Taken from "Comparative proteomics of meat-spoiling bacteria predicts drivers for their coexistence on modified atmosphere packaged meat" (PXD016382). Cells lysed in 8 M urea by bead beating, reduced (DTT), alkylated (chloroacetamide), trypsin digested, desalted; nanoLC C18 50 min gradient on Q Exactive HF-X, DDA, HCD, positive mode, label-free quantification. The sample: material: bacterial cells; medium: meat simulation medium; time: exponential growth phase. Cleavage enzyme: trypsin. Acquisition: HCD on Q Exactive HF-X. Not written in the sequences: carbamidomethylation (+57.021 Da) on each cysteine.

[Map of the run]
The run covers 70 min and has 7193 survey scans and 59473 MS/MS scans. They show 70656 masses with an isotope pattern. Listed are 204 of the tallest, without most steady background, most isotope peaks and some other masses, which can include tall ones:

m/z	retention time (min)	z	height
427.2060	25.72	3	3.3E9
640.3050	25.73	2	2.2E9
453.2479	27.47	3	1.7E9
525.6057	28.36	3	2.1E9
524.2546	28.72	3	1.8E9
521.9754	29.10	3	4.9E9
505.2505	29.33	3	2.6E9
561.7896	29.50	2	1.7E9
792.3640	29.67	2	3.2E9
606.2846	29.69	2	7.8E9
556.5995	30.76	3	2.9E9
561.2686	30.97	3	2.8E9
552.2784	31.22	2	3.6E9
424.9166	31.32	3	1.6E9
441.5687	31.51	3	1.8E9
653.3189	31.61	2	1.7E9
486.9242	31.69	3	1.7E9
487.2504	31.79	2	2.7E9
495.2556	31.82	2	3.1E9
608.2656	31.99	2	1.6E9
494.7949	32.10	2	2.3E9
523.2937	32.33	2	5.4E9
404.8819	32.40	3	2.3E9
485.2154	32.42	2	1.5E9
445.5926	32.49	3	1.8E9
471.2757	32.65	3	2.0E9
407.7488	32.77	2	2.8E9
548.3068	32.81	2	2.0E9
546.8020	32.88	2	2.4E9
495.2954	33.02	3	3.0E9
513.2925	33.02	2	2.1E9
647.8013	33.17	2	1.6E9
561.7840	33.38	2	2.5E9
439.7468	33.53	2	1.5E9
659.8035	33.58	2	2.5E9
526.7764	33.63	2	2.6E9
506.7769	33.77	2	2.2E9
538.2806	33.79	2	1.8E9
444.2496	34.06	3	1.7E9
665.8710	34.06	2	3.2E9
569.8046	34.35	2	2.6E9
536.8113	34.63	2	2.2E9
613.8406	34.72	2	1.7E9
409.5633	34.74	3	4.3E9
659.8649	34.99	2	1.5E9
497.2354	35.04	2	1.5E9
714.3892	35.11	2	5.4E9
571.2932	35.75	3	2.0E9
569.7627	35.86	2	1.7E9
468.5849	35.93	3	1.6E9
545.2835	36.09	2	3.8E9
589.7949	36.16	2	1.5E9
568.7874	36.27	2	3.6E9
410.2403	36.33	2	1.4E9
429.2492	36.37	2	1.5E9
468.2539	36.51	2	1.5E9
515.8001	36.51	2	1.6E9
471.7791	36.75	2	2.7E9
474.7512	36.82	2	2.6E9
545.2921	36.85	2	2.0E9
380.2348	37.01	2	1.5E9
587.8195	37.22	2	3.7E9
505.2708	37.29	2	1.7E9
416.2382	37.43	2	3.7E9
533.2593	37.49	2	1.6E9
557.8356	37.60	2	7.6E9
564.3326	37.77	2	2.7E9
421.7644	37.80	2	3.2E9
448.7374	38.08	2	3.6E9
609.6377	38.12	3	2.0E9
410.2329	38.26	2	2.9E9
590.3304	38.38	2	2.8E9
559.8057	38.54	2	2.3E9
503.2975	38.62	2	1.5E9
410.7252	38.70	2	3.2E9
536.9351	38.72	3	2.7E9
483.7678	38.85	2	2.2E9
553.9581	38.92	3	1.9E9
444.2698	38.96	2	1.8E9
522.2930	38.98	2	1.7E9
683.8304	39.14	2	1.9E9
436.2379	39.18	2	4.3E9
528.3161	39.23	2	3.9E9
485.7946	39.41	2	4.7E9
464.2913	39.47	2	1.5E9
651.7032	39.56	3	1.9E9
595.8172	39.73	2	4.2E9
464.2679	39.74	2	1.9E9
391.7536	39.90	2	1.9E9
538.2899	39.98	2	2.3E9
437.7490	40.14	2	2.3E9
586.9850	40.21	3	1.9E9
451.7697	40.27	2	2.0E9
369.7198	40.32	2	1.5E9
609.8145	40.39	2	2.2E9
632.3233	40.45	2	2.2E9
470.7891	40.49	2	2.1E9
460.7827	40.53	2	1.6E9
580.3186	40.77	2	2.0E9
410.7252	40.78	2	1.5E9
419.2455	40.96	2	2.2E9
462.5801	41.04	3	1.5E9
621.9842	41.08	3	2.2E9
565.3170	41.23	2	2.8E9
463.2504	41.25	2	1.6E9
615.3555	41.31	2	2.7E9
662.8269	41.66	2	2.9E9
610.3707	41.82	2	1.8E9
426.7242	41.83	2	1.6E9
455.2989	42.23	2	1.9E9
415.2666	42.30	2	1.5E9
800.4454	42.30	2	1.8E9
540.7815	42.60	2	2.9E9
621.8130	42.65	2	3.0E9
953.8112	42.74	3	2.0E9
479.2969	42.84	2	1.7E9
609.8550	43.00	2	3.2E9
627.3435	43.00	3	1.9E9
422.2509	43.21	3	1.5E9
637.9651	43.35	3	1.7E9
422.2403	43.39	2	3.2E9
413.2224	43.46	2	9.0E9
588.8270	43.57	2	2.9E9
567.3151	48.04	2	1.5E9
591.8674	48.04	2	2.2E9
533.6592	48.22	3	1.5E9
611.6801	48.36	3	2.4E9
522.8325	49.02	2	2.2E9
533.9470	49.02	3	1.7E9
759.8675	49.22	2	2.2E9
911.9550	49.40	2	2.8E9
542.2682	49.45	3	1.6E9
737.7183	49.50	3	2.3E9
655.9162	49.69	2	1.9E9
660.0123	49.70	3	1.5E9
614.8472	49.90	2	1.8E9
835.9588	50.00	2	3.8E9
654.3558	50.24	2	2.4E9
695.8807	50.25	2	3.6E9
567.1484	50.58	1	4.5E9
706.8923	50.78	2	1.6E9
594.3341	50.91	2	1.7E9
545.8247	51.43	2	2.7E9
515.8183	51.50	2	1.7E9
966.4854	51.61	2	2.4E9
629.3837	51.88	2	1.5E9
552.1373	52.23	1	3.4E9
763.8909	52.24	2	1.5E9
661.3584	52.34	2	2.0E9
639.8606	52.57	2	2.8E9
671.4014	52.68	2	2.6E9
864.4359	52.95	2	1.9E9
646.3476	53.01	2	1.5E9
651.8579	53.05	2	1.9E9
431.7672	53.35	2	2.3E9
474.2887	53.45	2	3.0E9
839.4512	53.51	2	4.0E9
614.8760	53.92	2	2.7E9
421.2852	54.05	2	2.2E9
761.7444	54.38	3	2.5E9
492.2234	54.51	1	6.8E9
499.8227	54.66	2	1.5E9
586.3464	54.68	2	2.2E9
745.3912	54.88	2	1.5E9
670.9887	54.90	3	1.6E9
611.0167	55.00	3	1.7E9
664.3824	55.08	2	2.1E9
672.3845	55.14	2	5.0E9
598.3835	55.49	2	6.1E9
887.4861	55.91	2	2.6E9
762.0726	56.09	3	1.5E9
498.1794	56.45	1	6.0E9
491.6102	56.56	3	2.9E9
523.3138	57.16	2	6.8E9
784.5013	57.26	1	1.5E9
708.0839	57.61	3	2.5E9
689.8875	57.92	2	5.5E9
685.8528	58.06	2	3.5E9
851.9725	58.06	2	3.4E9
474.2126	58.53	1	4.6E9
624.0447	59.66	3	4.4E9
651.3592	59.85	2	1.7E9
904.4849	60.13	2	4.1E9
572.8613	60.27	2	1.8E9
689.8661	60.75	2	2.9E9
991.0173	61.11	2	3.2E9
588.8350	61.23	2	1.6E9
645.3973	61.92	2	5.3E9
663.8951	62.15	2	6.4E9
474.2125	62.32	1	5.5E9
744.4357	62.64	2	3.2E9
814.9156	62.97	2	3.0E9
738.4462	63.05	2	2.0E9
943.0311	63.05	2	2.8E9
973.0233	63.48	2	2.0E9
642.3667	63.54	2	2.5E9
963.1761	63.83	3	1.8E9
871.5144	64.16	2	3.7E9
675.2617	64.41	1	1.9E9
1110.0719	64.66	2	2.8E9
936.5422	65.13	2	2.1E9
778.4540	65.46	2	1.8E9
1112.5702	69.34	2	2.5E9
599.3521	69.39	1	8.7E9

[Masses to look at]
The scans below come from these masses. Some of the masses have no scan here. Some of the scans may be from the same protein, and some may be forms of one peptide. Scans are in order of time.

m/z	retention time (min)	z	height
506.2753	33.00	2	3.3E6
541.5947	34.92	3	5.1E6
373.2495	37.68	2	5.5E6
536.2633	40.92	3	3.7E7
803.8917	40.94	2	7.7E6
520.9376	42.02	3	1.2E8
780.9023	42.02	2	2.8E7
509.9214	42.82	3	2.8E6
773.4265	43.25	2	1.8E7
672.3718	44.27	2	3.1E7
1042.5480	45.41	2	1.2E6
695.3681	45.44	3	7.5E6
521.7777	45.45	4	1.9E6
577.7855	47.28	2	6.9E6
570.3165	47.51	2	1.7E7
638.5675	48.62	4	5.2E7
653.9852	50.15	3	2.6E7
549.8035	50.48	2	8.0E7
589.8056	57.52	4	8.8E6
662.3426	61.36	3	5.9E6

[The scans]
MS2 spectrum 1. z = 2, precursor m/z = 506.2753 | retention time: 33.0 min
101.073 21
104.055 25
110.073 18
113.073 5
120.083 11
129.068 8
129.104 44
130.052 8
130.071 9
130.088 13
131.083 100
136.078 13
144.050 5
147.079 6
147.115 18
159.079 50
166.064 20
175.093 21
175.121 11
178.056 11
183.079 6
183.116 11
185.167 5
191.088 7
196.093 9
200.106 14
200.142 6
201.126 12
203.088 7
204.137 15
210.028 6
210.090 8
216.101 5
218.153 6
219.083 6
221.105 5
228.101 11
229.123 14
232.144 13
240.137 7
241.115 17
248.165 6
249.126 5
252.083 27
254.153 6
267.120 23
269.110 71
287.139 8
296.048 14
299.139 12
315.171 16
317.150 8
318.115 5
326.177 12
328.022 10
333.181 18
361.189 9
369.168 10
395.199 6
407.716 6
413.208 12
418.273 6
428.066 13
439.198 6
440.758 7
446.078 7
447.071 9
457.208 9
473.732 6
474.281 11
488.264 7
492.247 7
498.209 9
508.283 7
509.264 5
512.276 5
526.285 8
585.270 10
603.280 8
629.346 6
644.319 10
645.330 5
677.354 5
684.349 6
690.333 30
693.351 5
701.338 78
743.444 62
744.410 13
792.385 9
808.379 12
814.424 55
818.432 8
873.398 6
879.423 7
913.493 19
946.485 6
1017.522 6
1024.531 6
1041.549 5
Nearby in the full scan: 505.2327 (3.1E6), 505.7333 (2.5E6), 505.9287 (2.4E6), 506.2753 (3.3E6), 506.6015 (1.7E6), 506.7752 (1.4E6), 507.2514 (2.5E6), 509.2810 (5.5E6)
Top hit: MHPIDSIAK
Posterior probability: 70%
Source protein: HTH cro/C1-type domain-containing protein (CKN69_01030, A0A2R8A0J4), if the peptide is right
Assignments:
147.115,y1
218.153,y2
418.273,y4
743.444,y7
440.758,y8 2+
269.110,b2
129.104,y1-H2O
130.088,y1-NH3
200.142,y2-H2O
201.126,y2-NH3
241.115,a2
104.055,immonium M
110.073,immonium H

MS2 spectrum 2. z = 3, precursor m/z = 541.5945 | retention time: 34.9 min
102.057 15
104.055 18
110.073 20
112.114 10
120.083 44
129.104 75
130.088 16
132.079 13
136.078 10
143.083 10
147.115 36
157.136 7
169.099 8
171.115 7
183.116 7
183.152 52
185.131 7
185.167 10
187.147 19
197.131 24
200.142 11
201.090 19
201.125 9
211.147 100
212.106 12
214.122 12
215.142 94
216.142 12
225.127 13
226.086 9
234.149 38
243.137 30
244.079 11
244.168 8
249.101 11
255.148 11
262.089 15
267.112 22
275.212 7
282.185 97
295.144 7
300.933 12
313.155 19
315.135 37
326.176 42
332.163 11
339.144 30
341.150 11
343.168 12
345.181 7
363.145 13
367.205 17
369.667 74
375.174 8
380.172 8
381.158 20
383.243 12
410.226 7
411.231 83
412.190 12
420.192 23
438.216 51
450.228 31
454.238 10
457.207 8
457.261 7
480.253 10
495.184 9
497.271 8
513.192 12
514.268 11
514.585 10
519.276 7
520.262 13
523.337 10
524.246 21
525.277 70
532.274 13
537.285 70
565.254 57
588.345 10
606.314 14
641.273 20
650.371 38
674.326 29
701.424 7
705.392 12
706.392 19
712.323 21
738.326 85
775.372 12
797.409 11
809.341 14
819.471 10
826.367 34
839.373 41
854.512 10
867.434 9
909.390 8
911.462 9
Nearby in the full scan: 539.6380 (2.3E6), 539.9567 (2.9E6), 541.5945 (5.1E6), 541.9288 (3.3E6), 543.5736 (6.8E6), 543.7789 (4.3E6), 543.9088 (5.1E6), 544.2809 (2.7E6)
Top hit: SNHVVIM[+15.9949]NFDSESK
Posterior probability: 99%
Source protein: DUF1269 domain-containing protein (CKN69_02115, A0A2R8A2K2)
Assignments:
147.115,y1
234.149,y2
450.228,y4
565.254,y5
712.323,y6
826.367,y7
339.144,b3
438.216,b4
537.285,b5
650.371,b6
797.409,b7
911.462,b8
129.104,y1-H2O
130.088,y1-NH3
345.181,y3-H2O
809.341,y7-NH3
519.276,b5-H2O
520.262,b5-NH3
375.174,int IM[+15.9949]N
102.057,immonium E
104.055,immonium M
110.073,immonium H
120.083,immonium F

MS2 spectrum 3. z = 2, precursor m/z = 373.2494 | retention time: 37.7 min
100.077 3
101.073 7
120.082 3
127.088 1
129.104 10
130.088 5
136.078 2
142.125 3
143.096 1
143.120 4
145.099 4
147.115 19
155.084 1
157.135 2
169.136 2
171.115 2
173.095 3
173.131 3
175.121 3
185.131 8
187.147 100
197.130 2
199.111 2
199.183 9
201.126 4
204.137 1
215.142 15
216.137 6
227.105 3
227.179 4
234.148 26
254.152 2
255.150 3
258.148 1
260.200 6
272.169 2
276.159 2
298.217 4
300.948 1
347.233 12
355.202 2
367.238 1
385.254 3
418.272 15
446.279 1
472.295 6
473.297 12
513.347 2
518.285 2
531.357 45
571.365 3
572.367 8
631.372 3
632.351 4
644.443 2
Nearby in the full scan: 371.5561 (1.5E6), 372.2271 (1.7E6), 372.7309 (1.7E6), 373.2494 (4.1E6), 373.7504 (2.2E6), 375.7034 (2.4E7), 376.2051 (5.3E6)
Top hit: TIIAISK
Posterior probability: 95%
Source protein: HTH cro/C1-type domain-containing protein (CKN69_01030, A0A2R8A0J4)
Assignments:
147.115,y1
234.148,y2
347.233,y3
418.272,y4
531.357,y5
644.443,y6
215.142,b2
129.104,y1-H2O
130.088,y1-NH3
216.137,y2-H2O
201.126,y4-NH3 2+
513.347,y5-H2O
197.130,b2-H2O
187.147,a2
157.135,int IA-CO
185.131,int IA
199.183,int II-CO
227.179,int II
298.217,int IIA

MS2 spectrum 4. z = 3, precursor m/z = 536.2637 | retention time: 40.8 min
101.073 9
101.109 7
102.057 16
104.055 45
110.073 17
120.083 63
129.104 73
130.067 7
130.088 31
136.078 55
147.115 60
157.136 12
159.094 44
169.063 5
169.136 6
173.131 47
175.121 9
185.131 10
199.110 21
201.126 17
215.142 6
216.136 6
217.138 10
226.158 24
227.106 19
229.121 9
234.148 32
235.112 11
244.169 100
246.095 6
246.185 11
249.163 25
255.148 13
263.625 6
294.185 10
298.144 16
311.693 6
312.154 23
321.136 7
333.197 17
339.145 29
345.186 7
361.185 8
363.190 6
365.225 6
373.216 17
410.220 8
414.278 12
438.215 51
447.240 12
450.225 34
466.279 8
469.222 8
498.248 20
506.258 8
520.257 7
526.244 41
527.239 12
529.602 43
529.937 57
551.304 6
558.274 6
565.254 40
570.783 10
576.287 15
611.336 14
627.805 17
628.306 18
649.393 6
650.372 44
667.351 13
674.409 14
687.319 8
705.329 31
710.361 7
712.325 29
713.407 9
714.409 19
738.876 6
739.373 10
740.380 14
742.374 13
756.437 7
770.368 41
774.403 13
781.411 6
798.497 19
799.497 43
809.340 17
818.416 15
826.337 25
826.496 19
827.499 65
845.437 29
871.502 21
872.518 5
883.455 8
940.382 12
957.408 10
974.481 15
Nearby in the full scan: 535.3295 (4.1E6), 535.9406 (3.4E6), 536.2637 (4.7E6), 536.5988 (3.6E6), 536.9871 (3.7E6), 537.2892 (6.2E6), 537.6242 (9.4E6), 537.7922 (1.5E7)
Relative to scan 2, this peptide measures about 15.99 Da lighter. The peaks in common include that scan's b3, b4, b6, y1, y2, y4, y5 and y6. Moved by the same mass: that scan's b7 to 781.411.
Top hit: SNHVVIMNFDSESK
Posterior probability: 99%
Source protein: DUF1269 domain-containing protein (CKN69_02115, A0A2R8A2K2)
Assignments:
147.115,y1
234.148,y2
363.190,y3
450.225,y4
565.254,y5
712.325,y6
957.408,y8
339.145,b3
438.215,b4
650.372,b6
781.411,b7
687.319,b12 2+
129.104,y1-H2O
130.088,y1-NH3
216.136,y2-H2O
345.186,y3-H2O
809.340,y7-NH3
940.382,y8-NH3
527.239,y9-NH3 2+
576.287,y10-H2O 2+
321.136,b3-H2O
520.257,b5-NH3
410.220,a4
101.109,immonium K
102.057,immonium E
104.055,immonium M
110.073,immonium H
120.083,immonium F

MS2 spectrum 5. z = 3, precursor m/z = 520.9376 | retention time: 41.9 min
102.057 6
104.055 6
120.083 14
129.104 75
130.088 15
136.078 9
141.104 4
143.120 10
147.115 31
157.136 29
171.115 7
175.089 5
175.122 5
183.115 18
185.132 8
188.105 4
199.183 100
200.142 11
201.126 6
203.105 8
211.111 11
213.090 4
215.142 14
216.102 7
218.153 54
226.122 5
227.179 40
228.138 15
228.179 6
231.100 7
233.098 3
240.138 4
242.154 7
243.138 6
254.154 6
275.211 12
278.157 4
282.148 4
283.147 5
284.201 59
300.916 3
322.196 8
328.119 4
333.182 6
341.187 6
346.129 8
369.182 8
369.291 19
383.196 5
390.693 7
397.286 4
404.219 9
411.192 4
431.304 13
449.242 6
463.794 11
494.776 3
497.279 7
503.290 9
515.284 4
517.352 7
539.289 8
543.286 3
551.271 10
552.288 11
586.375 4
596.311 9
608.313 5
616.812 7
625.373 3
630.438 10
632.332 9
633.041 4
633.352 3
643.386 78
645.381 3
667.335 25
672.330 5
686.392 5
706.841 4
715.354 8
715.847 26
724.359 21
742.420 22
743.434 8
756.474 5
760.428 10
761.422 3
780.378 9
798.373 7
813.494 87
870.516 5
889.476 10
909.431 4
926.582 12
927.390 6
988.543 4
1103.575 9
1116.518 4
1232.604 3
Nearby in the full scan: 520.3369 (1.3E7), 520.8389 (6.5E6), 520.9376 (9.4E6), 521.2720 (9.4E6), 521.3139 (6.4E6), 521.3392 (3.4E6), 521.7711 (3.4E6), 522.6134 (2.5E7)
Top hit: LNTEDVEKEVADAK
Posterior probability: 99%
Source protein: DUF1269 domain-containing protein (CKN69_02115, A0A2R8A2K2)
Assignments:
147.115,y1
218.153,y2
333.182,y3
404.219,y4
503.290,y5
632.332,y6
760.428,y7
889.476,y8
988.543,y9
494.776,y9 2+
1103.575,y10
552.288,y10 2+
616.812,y11 2+
667.335,y12 2+
724.359,y13 2+
228.138,b2
672.330,b6
129.104,y1-H2O
130.088,y1-NH3
201.126,y2-NH3
742.420,y7-H2O
543.286,y10-H2O 2+
715.354,y13-H2O 2+
715.847,y13-NH3 2+
211.111,b2-NH3
200.142,a2
328.119,int TED-H2O
346.129,int TED
102.057,immonium E
Likely interfering peptide: LLGLPDGVKK [z=2] - b2 227.179, y2 275.211, b3 284.201, b4 397.286, y4 431.304, y6 643.386, y7 756.474, y8 813.494, y9 926.582

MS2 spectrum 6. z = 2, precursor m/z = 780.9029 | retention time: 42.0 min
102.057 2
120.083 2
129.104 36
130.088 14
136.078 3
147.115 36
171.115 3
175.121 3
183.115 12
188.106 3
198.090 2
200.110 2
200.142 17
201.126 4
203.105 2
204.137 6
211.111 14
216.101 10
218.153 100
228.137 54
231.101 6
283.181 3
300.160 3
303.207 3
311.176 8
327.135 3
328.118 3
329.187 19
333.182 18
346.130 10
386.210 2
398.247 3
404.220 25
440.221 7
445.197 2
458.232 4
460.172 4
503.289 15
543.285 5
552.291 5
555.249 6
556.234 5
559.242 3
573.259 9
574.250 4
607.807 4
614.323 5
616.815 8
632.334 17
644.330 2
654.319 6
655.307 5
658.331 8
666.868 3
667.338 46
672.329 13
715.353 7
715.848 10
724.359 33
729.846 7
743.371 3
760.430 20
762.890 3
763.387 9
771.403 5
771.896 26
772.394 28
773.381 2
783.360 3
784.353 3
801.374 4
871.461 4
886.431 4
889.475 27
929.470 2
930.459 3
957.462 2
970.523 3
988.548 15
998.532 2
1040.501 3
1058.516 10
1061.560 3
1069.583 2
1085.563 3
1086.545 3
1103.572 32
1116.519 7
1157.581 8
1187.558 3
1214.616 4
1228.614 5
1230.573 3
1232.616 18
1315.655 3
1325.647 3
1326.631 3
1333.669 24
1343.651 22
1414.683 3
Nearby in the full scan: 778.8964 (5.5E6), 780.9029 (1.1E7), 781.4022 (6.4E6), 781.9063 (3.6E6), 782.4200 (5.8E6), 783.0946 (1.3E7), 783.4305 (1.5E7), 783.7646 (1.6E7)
The same neutral mass as scan 5, at another charge and at about the same time. Recurring here: scan 5's y7, y8, y9, y10, y10 2+, y11 2+, y12 2+ and y13 2+.
Top hit: LNTEDVEKEVADAK
Posterior probability: 99%
Source protein: DUF1269 domain-containing protein (CKN69_02115, A0A2R8A2K2)
Assignments:
147.115,y1
218.153,y2
333.182,y3
404.220,y4
503.289,y5
632.334,y6
760.430,y7
889.475,y8
988.548,y9
1103.572,y10
552.291,y10 2+
1232.616,y11
616.815,y11 2+
1333.669,y12
667.338,y12 2+
724.359,y13 2+
228.137,b2
329.187,b3
458.232,b4
573.259,b5
672.329,b6
801.374,b7
929.470,b8
1058.516,b9
1157.581,b10
1228.614,b11
1343.651,b12
1414.683,b13
129.104,y1-H2O
130.088,y1-NH3
201.126,y2-NH3
386.210,y4-H2O
614.323,y6-H2O
871.461,y8-H2O
1085.563,y10-H2O
1086.545,y10-NH3
543.285,y10-H2O 2+
1214.616,y11-H2O
607.807,y11-H2O 2+
1315.655,y12-H2O
658.331,y12-H2O 2+
715.353,y13-H2O 2+
715.848,y13-NH3 2+
211.111,b2-NH3
311.176,b3-H2O
440.221,b4-H2O
555.249,b5-H2O
556.234,b5-NH3
654.319,b6-H2O
655.307,b6-NH3
783.360,b7-H2O
784.353,b7-NH3
1040.501,b9-H2O
1325.647,b12-H2O
1326.631,b12-NH3
200.142,a2
644.330,a6
773.381,a7
771.896,p-H2O 2+
772.394,p-NH3 2+
171.115,int VA
188.106,int NT-CO
198.090,int NT-H2O
203.105,int TE-CO
216.101,int NT
231.101,int TE
300.160,int EVA
328.118,int TED-H2O
346.130,int TED
445.197,int TEDV
460.172,int NTED
102.057,immonium E

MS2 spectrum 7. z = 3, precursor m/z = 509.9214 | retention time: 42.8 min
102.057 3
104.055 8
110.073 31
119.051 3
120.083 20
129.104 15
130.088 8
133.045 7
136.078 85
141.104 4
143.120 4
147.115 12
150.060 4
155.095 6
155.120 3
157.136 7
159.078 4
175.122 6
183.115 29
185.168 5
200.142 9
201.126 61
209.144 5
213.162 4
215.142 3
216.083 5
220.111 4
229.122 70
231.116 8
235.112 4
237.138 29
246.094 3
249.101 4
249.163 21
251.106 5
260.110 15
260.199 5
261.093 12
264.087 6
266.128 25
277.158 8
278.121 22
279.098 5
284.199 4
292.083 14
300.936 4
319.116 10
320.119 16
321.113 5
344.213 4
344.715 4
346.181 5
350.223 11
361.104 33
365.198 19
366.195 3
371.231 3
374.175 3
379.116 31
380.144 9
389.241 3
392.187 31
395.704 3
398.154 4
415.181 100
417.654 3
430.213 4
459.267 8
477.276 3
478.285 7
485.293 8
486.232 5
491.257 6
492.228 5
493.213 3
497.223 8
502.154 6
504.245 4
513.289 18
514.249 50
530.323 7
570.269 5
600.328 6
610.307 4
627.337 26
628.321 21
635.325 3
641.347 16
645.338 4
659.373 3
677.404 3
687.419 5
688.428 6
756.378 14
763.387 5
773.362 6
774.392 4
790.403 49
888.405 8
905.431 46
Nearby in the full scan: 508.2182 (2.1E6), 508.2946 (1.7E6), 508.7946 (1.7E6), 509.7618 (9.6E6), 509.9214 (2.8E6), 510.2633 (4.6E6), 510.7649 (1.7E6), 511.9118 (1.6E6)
Top hit: QFLDFNGADKNMK
Posterior probability: 90%
Source protein: DUF1269 domain-containing protein (CKN69_02115, A0A2R8A2K2)
Assignments:
147.115,y1
635.325,y5
763.387,y7
570.269,y10 2+
129.104,y1-H2O
130.088,y1-NH3
430.213,y8-H2O 2+
104.055,immonium M
120.083,immonium F

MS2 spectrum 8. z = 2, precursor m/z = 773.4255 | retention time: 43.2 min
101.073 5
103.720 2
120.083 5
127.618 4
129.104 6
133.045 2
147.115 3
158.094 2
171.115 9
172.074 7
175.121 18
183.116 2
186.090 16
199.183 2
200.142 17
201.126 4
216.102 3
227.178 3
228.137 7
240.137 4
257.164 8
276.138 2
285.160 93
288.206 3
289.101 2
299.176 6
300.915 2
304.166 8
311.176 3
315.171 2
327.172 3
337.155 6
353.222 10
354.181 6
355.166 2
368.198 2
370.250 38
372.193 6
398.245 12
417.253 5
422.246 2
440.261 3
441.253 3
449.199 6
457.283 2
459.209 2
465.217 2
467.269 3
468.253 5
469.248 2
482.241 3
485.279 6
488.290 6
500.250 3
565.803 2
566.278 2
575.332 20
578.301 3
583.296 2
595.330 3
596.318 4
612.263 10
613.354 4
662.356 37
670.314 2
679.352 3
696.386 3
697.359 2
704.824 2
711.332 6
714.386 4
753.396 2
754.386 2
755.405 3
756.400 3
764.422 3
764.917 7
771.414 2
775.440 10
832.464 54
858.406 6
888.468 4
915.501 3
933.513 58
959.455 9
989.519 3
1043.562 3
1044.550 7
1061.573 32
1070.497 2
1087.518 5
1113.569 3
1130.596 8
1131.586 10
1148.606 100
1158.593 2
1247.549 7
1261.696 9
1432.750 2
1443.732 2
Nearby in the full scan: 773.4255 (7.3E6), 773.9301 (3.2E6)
Top hit: IGNISQTGISSAIER
Posterior probability: 99%
Source protein: HTH cro/C1-type domain-containing protein (CKN69_01030, A0A2R8A0J4)
Assignments:
175.121,y1
304.166,y2
417.253,y3
488.290,y4
662.356,y6
775.440,y7
832.464,y8
933.513,y9
1061.573,y10
1148.606,y11
1261.696,y12
1432.750,y14
171.115,b2
285.160,b3
398.245,b4
485.279,b5
714.386,b7
771.414,b8
158.094,y1-NH3
915.501,y9-H2O
1043.562,y10-H2O
1044.550,y10-NH3
1130.596,y11-H2O
1131.586,y11-NH3
565.803,y11-H2O 2+
467.269,b5-H2O
468.253,b5-NH3
595.330,b6-H2O
596.318,b6-NH3
697.359,b7-NH3
753.396,b8-H2O
754.386,b8-NH3
257.164,a3
370.250,a4
457.283,a5
764.422,p-H2O 2+
764.917,p-NH3 2+
172.074,int GN
183.116,int IS-H2O
200.142,int NI-CO
201.126,int IS
216.102,int SQ
228.137,int NI
315.171,int NIS
372.193,int GNIS
101.073,immonium Q

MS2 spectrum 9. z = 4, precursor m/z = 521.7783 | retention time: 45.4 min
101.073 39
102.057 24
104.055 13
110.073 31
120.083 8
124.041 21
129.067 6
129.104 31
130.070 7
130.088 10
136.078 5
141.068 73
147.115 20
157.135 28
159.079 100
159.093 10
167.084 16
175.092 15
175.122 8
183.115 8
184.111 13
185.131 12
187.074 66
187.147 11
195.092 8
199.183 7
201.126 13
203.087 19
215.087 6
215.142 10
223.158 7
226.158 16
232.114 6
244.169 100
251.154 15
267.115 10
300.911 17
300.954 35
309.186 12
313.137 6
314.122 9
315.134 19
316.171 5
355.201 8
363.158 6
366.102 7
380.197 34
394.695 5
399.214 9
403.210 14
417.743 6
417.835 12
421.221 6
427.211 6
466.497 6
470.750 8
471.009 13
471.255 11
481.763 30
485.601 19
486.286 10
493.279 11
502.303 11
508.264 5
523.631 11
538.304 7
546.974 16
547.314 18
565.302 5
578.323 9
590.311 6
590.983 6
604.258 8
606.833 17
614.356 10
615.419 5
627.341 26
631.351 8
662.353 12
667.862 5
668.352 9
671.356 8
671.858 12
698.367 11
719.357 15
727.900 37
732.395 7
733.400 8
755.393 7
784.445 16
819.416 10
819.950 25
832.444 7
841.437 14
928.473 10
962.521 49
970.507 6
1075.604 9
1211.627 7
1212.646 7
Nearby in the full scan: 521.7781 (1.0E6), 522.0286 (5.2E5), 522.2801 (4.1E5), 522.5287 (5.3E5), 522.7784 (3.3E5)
Top hit: GEQMAILEHLPNHQLEPK
Posterior probability: 99%
Source protein: DUF1269 domain-containing protein (CKN69_02115, A0A2R8A2K2)
Assignments:
147.115,y1
244.169,y2
614.356,y5
962.521,y8
481.763,y8 2+
1075.604,y9
538.304,y9 2+
1212.646,y10
606.833,y10 2+
671.356,y11 2+
727.900,y12 2+
485.601,y12 3+
784.445,y13 2+
819.950,y14 2+
546.974,y14 3+
187.074,b2
315.134,b3
129.104,y1-H2O
130.088,y1-NH3
226.158,y2-H2O
355.201,y3-H2O
733.400,y6-H2O
662.353,y11-H2O 2+
159.079,a2
157.135,int AI-CO
175.092,int MA-CO
185.131,int AI
203.087,int MA
223.158,int HL-CO
251.154,int HL
316.171,int MAI
380.197,int LEH
493.279,int ILEH
590.311,int PNHQL
719.357,int PNHQLE
101.073,immonium Q
102.057,immonium E
104.055,immonium M
110.073,immonium H
547.314,y14 3+ isotope
671.858,y11 2+ isotope
Likely interfering peptide: GHFFDPETEDVIR [z=3] - y1 175.122, b2 195.092, y4 502.303, b5 604.258, y5 631.351, y6 732.395

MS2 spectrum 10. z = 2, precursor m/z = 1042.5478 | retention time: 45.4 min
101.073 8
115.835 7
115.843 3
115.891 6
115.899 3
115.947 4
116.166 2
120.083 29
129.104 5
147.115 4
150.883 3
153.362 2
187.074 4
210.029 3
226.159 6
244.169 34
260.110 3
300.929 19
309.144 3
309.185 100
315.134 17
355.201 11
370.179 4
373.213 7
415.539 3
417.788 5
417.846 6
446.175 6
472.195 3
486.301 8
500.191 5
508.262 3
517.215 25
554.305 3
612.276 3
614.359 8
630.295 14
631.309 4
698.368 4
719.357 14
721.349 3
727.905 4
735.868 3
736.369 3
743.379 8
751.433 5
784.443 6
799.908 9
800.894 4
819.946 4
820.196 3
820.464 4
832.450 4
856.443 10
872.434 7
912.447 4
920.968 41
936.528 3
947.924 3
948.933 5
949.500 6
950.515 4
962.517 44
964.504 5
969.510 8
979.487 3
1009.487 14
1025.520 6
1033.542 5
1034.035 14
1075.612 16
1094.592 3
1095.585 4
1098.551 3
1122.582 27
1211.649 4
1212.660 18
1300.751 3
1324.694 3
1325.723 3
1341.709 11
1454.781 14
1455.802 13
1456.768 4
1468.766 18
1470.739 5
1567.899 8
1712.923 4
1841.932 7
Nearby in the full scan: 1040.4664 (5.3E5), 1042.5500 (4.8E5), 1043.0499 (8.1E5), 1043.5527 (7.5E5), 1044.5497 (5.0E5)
The same neutral mass as scan 9, in a different charge state and at about the same time. The peaks in common include that scan's y1, y2, y5, y8, y9, y10, y12 2+ and y13 2+.
Top hit: GEQMAILEHLPNHQLEPK
Posterior probability: 99%
Source protein: DUF1269 domain-containing protein (CKN69_02115, A0A2R8A2K2)
Assignments:
147.115,y1
244.169,y2
373.213,y3
486.301,y4
614.359,y5
962.517,y8
1075.612,y9
1212.660,y10
1341.709,y11
1454.781,y12
727.905,y12 2+
1567.899,y13
784.443,y13 2+
949.500,y16 2+
187.074,b2
315.134,b3
446.175,b4
517.215,b5
630.295,b6
743.379,b7
872.434,b8
1009.487,b9
1122.582,b10
1470.739,b13
735.868,b13 2+
799.908,b14 2+
856.443,b15 2+
920.968,b16 2+
129.104,y1-H2O
226.159,y2-H2O
355.201,y3-H2O
1324.694,y11-NH3
500.191,b5-NH3
912.447,b16-NH3 2+
1033.542,p-H2O 2+
1034.035,p-NH3 2+
260.110,int QM
508.262,int HQLE
719.357,int PNHQLE
101.073,immonium Q
736.369,b13 2+ isotope

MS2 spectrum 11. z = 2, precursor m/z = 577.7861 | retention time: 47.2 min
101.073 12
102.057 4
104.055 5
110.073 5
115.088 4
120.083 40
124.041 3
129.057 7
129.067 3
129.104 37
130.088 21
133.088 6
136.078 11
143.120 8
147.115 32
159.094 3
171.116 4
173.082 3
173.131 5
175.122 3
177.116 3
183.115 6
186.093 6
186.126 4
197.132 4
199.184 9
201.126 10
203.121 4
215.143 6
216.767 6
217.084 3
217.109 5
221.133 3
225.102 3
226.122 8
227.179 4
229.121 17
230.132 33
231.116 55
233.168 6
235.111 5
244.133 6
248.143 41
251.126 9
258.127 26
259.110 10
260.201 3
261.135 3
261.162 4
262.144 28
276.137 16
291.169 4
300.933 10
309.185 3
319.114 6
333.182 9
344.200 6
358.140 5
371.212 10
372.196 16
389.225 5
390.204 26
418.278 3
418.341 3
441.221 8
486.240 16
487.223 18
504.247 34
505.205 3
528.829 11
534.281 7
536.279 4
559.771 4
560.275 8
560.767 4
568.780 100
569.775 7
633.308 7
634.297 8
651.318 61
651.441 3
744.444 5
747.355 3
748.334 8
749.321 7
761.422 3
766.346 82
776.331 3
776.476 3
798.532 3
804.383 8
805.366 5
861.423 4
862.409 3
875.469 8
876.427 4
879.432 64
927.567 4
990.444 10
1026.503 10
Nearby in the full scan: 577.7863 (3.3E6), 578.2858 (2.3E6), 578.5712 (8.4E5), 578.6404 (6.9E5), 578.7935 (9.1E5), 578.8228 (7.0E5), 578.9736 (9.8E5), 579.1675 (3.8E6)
Relative to scan 7, the neutral mass is about 373.18 Da lighter. The peaks in common include that scan's y1. Moved by the same mass: scan 7's y5 to 262.144 (y2 here), y7 to 390.204 (y4 here).
Top hit: QFLDFNGADK
Posterior probability: 99%
Source protein: DUF1269 domain-containing protein (CKN69_02115, A0A2R8A2K2)
Assignments:
147.115,y1
262.144,y2
333.182,y3
390.204,y4
766.346,y7
879.432,y8
1026.503,y9
276.137,b2
389.225,b3
504.247,b4
651.318,b5
129.104,y1-H2O
130.088,y1-NH3
244.133,y2-H2O
749.321,y7-NH3
861.423,y8-H2O
862.409,y8-NH3
258.127,b2-H2O
259.110,b2-NH3
371.212,b3-H2O
372.196,b3-NH3
486.240,b4-H2O
487.223,b4-NH3
633.308,b5-H2O
634.297,b5-NH3
747.355,b6-H2O
748.334,b6-NH3
804.383,b7-H2O
805.366,b7-NH3
990.444,b9-H2O
101.073,a1
248.143,a2
568.780,p-H2O 2+
129.067,int GA
201.126,int LD-CO
229.121,int LD
233.168,int FL-CO
261.162,int FL
358.140,int NGAD
120.083,immonium F

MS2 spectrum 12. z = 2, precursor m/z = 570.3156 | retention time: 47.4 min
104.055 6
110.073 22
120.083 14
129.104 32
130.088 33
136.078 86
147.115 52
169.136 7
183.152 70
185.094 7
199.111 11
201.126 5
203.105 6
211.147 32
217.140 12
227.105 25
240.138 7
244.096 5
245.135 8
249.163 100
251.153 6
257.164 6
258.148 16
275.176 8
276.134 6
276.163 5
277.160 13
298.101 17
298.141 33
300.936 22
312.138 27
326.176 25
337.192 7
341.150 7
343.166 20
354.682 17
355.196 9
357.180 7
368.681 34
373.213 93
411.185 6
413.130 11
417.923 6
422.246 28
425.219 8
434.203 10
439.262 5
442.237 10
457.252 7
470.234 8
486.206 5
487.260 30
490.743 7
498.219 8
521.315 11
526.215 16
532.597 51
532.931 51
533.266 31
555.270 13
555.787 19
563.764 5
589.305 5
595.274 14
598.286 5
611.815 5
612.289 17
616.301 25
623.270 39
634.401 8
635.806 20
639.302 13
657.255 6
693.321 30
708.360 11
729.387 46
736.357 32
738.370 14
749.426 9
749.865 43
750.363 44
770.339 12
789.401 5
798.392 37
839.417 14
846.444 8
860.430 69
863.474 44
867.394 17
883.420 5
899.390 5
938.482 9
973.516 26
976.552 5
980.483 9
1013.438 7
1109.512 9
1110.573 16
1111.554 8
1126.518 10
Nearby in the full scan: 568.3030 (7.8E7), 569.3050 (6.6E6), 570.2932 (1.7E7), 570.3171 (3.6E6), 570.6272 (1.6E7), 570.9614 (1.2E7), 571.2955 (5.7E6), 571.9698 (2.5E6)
Top hit: YINDLVFQK
Posterior probability: 99%
Source protein: DUF1269 domain-containing protein (CKN69_02115, A0A2R8A2K2)
Assignments:
147.115,y1
275.176,y2
422.246,y3
521.315,y4
634.401,y5
749.426,y6
863.474,y7
976.552,y8
277.160,b2
129.104,y1-H2O
130.088,y1-NH3
257.164,y2-H2O
258.148,y2-NH3
846.444,y7-NH3
249.163,a2
343.166,int IND
442.237,int NDLV
120.083,immonium F
136.078,immonium Y

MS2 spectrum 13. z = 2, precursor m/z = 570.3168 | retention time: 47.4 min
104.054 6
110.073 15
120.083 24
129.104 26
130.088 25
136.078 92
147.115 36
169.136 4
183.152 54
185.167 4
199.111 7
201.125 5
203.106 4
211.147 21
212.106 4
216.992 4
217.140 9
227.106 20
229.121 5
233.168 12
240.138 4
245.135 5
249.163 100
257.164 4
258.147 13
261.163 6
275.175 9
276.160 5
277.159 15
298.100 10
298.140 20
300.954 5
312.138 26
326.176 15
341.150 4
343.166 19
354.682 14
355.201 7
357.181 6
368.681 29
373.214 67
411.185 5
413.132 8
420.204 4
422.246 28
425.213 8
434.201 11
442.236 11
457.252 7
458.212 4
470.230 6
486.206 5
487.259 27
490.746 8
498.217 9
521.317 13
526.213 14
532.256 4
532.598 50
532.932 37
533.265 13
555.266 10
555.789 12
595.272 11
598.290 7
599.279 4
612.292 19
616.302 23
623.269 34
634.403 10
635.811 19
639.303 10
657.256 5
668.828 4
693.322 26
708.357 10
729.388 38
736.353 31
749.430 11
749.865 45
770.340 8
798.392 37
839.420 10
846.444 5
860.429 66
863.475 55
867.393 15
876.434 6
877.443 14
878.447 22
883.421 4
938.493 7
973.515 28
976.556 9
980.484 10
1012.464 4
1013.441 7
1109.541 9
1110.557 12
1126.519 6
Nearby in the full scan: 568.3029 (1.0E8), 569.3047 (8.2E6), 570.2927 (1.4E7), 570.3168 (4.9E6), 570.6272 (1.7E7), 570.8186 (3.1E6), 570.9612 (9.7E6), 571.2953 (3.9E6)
The same precursor as scan 12 and at about the same time. The peaks in common include that scan's y1, y2, y3, y4, y5, y6, y7 and y8.
Top hit: YINDLVFQK
Posterior probability: 99%
Source protein: DUF1269 domain-containing protein (CKN69_02115, A0A2R8A2K2)
Assignments:
147.115,y1
275.175,y2
422.246,y3
521.317,y4
261.163,y4 2+
634.403,y5
749.430,y6
863.475,y7
976.556,y8
277.159,b2
129.104,y1-H2O
130.088,y1-NH3
257.164,y2-H2O
258.147,y2-NH3
846.444,y7-NH3
249.163,a2
343.166,int IND
442.236,int NDLV
120.083,immonium F
136.078,immonium Y

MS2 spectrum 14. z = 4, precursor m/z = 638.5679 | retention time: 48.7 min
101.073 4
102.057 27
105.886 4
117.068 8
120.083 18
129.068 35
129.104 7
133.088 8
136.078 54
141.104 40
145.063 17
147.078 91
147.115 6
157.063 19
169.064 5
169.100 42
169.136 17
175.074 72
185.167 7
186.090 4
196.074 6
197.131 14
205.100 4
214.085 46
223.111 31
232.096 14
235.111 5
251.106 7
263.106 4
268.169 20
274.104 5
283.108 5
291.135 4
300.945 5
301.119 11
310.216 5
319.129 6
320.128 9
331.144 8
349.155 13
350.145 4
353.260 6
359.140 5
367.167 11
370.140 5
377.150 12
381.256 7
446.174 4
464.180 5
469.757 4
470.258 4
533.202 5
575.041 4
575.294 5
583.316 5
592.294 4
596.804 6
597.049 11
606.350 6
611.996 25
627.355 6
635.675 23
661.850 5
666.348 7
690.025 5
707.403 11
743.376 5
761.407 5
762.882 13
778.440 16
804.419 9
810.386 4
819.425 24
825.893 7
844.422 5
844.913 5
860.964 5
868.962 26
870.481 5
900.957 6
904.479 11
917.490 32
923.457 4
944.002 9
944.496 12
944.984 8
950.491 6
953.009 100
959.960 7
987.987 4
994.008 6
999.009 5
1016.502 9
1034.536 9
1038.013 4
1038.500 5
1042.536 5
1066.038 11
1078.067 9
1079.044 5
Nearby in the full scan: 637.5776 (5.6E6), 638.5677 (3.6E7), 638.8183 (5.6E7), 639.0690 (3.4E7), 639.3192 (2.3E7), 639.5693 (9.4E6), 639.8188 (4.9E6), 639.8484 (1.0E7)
Top hit: no reliable match

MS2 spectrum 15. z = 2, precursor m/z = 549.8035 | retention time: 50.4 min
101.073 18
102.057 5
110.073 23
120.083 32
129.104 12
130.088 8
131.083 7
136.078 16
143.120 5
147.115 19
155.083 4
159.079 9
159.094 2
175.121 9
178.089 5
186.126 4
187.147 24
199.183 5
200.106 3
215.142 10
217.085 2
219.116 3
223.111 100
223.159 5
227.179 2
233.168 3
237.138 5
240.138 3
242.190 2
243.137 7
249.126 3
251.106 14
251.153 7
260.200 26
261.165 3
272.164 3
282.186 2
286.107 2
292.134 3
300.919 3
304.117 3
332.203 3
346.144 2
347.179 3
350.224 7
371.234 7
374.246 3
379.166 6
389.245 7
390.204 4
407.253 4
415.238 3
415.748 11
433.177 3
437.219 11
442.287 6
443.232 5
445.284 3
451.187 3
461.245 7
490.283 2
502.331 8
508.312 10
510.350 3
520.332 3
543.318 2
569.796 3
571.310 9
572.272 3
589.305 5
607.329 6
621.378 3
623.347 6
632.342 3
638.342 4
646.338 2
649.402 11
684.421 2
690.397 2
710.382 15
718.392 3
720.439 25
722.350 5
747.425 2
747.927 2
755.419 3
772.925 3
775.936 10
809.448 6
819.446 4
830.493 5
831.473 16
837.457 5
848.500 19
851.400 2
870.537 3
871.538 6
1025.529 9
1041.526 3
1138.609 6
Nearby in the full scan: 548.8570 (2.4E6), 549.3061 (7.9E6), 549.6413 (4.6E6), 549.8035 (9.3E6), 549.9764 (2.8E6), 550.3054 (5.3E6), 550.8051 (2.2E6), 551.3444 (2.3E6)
Top hit: SYQAFLEIK
Posterior probability: 99%
Source protein: DUF1269 domain-containing protein (CKN69_02115, A0A2R8A2K2)
Assignments:
147.115,y1
260.200,y2
389.245,y3
502.331,y4
649.402,y5
720.439,y6
848.500,y7
251.106,b2
379.166,b3
129.104,y1-H2O
130.088,y1-NH3
242.190,y2-H2O
371.234,y3-H2O
830.493,y7-H2O
831.473,y7-NH3
415.748,y7-H2O 2+
433.177,b4-NH3
223.111,a2
200.106,int QA
215.142,int LE-CO
219.116,int AF
233.168,int FL-CO
243.137,int LE
261.165,int FL
292.134,int YQ
332.203,int AFL
347.179,int QAF
461.245,int AFLE
101.073,immonium Q
102.057,immonium E
120.083,immonium F
136.078,immonium Y
Likely interfering peptide: TGLVHISEVSDTFIK [z=3] - b2 159.079, b3 272.164, b6 621.378, y5 623.347, y6 710.382, y7 809.448, b8 837.457, y9 1025.529, y10 1138.609

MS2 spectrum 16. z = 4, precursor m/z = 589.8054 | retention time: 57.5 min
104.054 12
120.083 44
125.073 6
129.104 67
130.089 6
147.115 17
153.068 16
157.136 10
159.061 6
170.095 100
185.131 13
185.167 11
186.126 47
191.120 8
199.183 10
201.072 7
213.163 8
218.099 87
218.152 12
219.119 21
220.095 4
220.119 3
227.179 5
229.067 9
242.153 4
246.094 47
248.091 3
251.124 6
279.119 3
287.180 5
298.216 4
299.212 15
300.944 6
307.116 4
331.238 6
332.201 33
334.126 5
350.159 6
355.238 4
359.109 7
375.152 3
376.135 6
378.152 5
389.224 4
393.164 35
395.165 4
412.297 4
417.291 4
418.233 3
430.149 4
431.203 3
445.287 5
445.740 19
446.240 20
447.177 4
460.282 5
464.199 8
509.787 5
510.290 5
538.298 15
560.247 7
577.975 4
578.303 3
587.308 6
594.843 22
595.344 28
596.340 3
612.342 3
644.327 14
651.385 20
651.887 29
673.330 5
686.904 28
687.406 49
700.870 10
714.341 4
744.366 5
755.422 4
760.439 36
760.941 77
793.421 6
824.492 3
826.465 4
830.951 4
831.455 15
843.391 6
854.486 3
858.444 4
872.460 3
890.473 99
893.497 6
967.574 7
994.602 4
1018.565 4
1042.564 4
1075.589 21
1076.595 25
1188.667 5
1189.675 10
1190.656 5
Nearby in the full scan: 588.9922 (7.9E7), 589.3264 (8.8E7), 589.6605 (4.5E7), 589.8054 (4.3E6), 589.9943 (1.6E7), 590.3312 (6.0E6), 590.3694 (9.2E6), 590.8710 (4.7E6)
Top hit: TPGETLDELLNFEEHLKNEK
Posterior probability: 90%
Source protein: HTH cro/C1-type domain-containing protein (CKN69_01030, A0A2R8A0J4)
Assignments:
147.115,y1
587.308,y9 2+
644.327,y10 2+
700.870,y11 2+
714.341,b7
843.391,b8
129.104,y1-H2O
130.089,y1-NH3
578.303,y9-H2O 2+
120.083,immonium F

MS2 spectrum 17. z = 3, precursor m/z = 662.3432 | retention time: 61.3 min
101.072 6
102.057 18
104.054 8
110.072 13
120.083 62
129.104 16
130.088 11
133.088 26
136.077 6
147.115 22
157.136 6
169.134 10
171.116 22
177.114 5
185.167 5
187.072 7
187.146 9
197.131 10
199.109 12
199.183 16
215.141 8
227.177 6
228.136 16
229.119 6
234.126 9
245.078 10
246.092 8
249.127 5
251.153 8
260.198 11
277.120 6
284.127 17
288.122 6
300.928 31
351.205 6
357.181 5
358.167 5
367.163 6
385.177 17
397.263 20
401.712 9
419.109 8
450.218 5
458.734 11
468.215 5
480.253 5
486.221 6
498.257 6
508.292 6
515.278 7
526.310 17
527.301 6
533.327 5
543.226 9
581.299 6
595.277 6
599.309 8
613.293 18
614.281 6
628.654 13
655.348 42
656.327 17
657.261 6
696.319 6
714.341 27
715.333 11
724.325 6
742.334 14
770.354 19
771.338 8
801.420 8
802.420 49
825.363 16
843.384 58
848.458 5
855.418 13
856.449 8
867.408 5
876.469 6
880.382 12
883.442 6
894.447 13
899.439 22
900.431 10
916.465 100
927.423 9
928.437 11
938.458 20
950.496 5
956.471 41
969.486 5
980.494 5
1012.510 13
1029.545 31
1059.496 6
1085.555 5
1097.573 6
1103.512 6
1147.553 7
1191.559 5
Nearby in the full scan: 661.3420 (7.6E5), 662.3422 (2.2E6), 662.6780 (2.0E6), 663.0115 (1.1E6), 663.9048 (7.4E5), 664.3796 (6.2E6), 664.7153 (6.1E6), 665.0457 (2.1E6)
Relative to scan 16, the neutral mass is about 371.18 Da lighter. The peaks in common include that scan's b7, b8 and y1. Moved by the same mass, divided by the ion's charge: that scan's y9 2+ to 401.712 (y6 2+ here), y10 2+ to 458.734 (y7 2+ here), y11 2+ to 515.278 (y8 2+ here).
Top hit: TPGETLDELLNFEEHLK
Posterior probability: 98%
Source protein: HTH cro/C1-type domain-containing protein (CKN69_01030, A0A2R8A0J4)
Assignments:
147.115,y1
260.198,y2
397.263,y3
526.310,y4
655.348,y5
802.420,y6
401.712,y6 2+
916.465,y7
458.734,y7 2+
1029.545,y8
515.278,y8 2+
628.654,y16 3+
199.109,b2
385.177,b4
486.221,b5
599.309,b6
714.341,b7
843.384,b8
956.471,b9
129.104,y1-H2O
130.088,y1-NH3
508.292,y4-H2O
899.439,y7-NH3
450.218,y7-NH3 2+
1012.510,y8-NH3
856.449,y14-H2O 2+
367.163,b4-H2O
468.215,b5-H2O
581.299,b6-H2O
696.319,b7-H2O
825.363,b8-H2O
938.458,b9-H2O
171.116,a2
228.136,a3
357.181,a4
656.327,p-H2O 3+
187.072,int GE
187.146,int TL-CO
197.131,int TL-H2O
199.183,int LL-CO
215.141,int TL
227.177,int LL
229.119,int LD
245.078,int DE
249.127,int FE-CO
251.153,int HL
277.120,int FE
284.127,int PGE
288.122,int GET
358.167,int LDE
543.226,int FEEH
613.293,int PGETLD
102.057,immonium E
110.072,immonium H
120.083,immonium F

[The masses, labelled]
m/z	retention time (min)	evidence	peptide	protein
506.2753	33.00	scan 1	MHPIDSIAK (uncertain)	HTH cro/C1-type domain-containing protein (A0A2R8A0J4), if the peptide is right
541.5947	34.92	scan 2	SNHVVIM[+15.9949]NFDSESK	DUF1269 domain-containing protein (A0A2R8A2K2)
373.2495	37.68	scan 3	TIIAISK	HTH cro/C1-type domain-containing protein (A0A2R8A0J4)
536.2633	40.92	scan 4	SNHVVIMNFDSESK	DUF1269 domain-containing protein (A0A2R8A2K2)
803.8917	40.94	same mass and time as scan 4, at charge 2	SNHVVIMNFDSESK	DUF1269 domain-containing protein (A0A2R8A2K2)
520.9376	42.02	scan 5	LNTEDVEKEVADAK	DUF1269 domain-containing protein (A0A2R8A2K2)
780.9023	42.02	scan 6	LNTEDVEKEVADAK	DUF1269 domain-containing protein (A0A2R8A2K2)
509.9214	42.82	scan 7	QFLDFNGADKNMK	DUF1269 domain-containing protein (A0A2R8A2K2)
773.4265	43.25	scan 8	IGNISQTGISSAIER	HTH cro/C1-type domain-containing protein (A0A2R8A0J4)
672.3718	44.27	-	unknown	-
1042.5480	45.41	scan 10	GEQMAILEHLPNHQLEPK	DUF1269 domain-containing protein (A0A2R8A2K2)
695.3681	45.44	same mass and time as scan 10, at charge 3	GEQMAILEHLPNHQLEPK	DUF1269 domain-containing protein (A0A2R8A2K2)
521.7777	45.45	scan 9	GEQMAILEHLPNHQLEPK	DUF1269 domain-containing protein (A0A2R8A2K2)
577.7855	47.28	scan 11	QFLDFNGADK	DUF1269 domain-containing protein (A0A2R8A2K2)
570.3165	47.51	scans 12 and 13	YINDLVFQK	DUF1269 domain-containing protein (A0A2R8A2K2)
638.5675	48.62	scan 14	unknown	-
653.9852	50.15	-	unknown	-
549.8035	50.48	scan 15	SYQAFLEIK	DUF1269 domain-containing protein (A0A2R8A2K2)
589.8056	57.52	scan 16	TPGETLDELLNFEEHLKNEK	HTH cro/C1-type domain-containing protein (A0A2R8A0J4)
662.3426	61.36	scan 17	TPGETLDELLNFEEHLK	HTH cro/C1-type domain-containing protein (A0A2R8A0J4)

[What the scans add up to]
- Scans 2, 4, 5, 6, 7, 9, 10, 11, 12, 13 and 15: 7 peptides of DUF1269 domain-containing protein (CKN69_02115, A0A2R8A2K2). These scans cover residues 2-24, 34-64, 132-140 and 148-161 of its 180 residues.
- Scans 3, 8, 16 and 17: 4 peptides of HTH cro/C1-type domain-containing protein (CKN69_01030, A0A2R8A0J4). These scans cover residues 21-35, 46-52 and 57-76 of its 76 residues. Scan 1 may belong here too.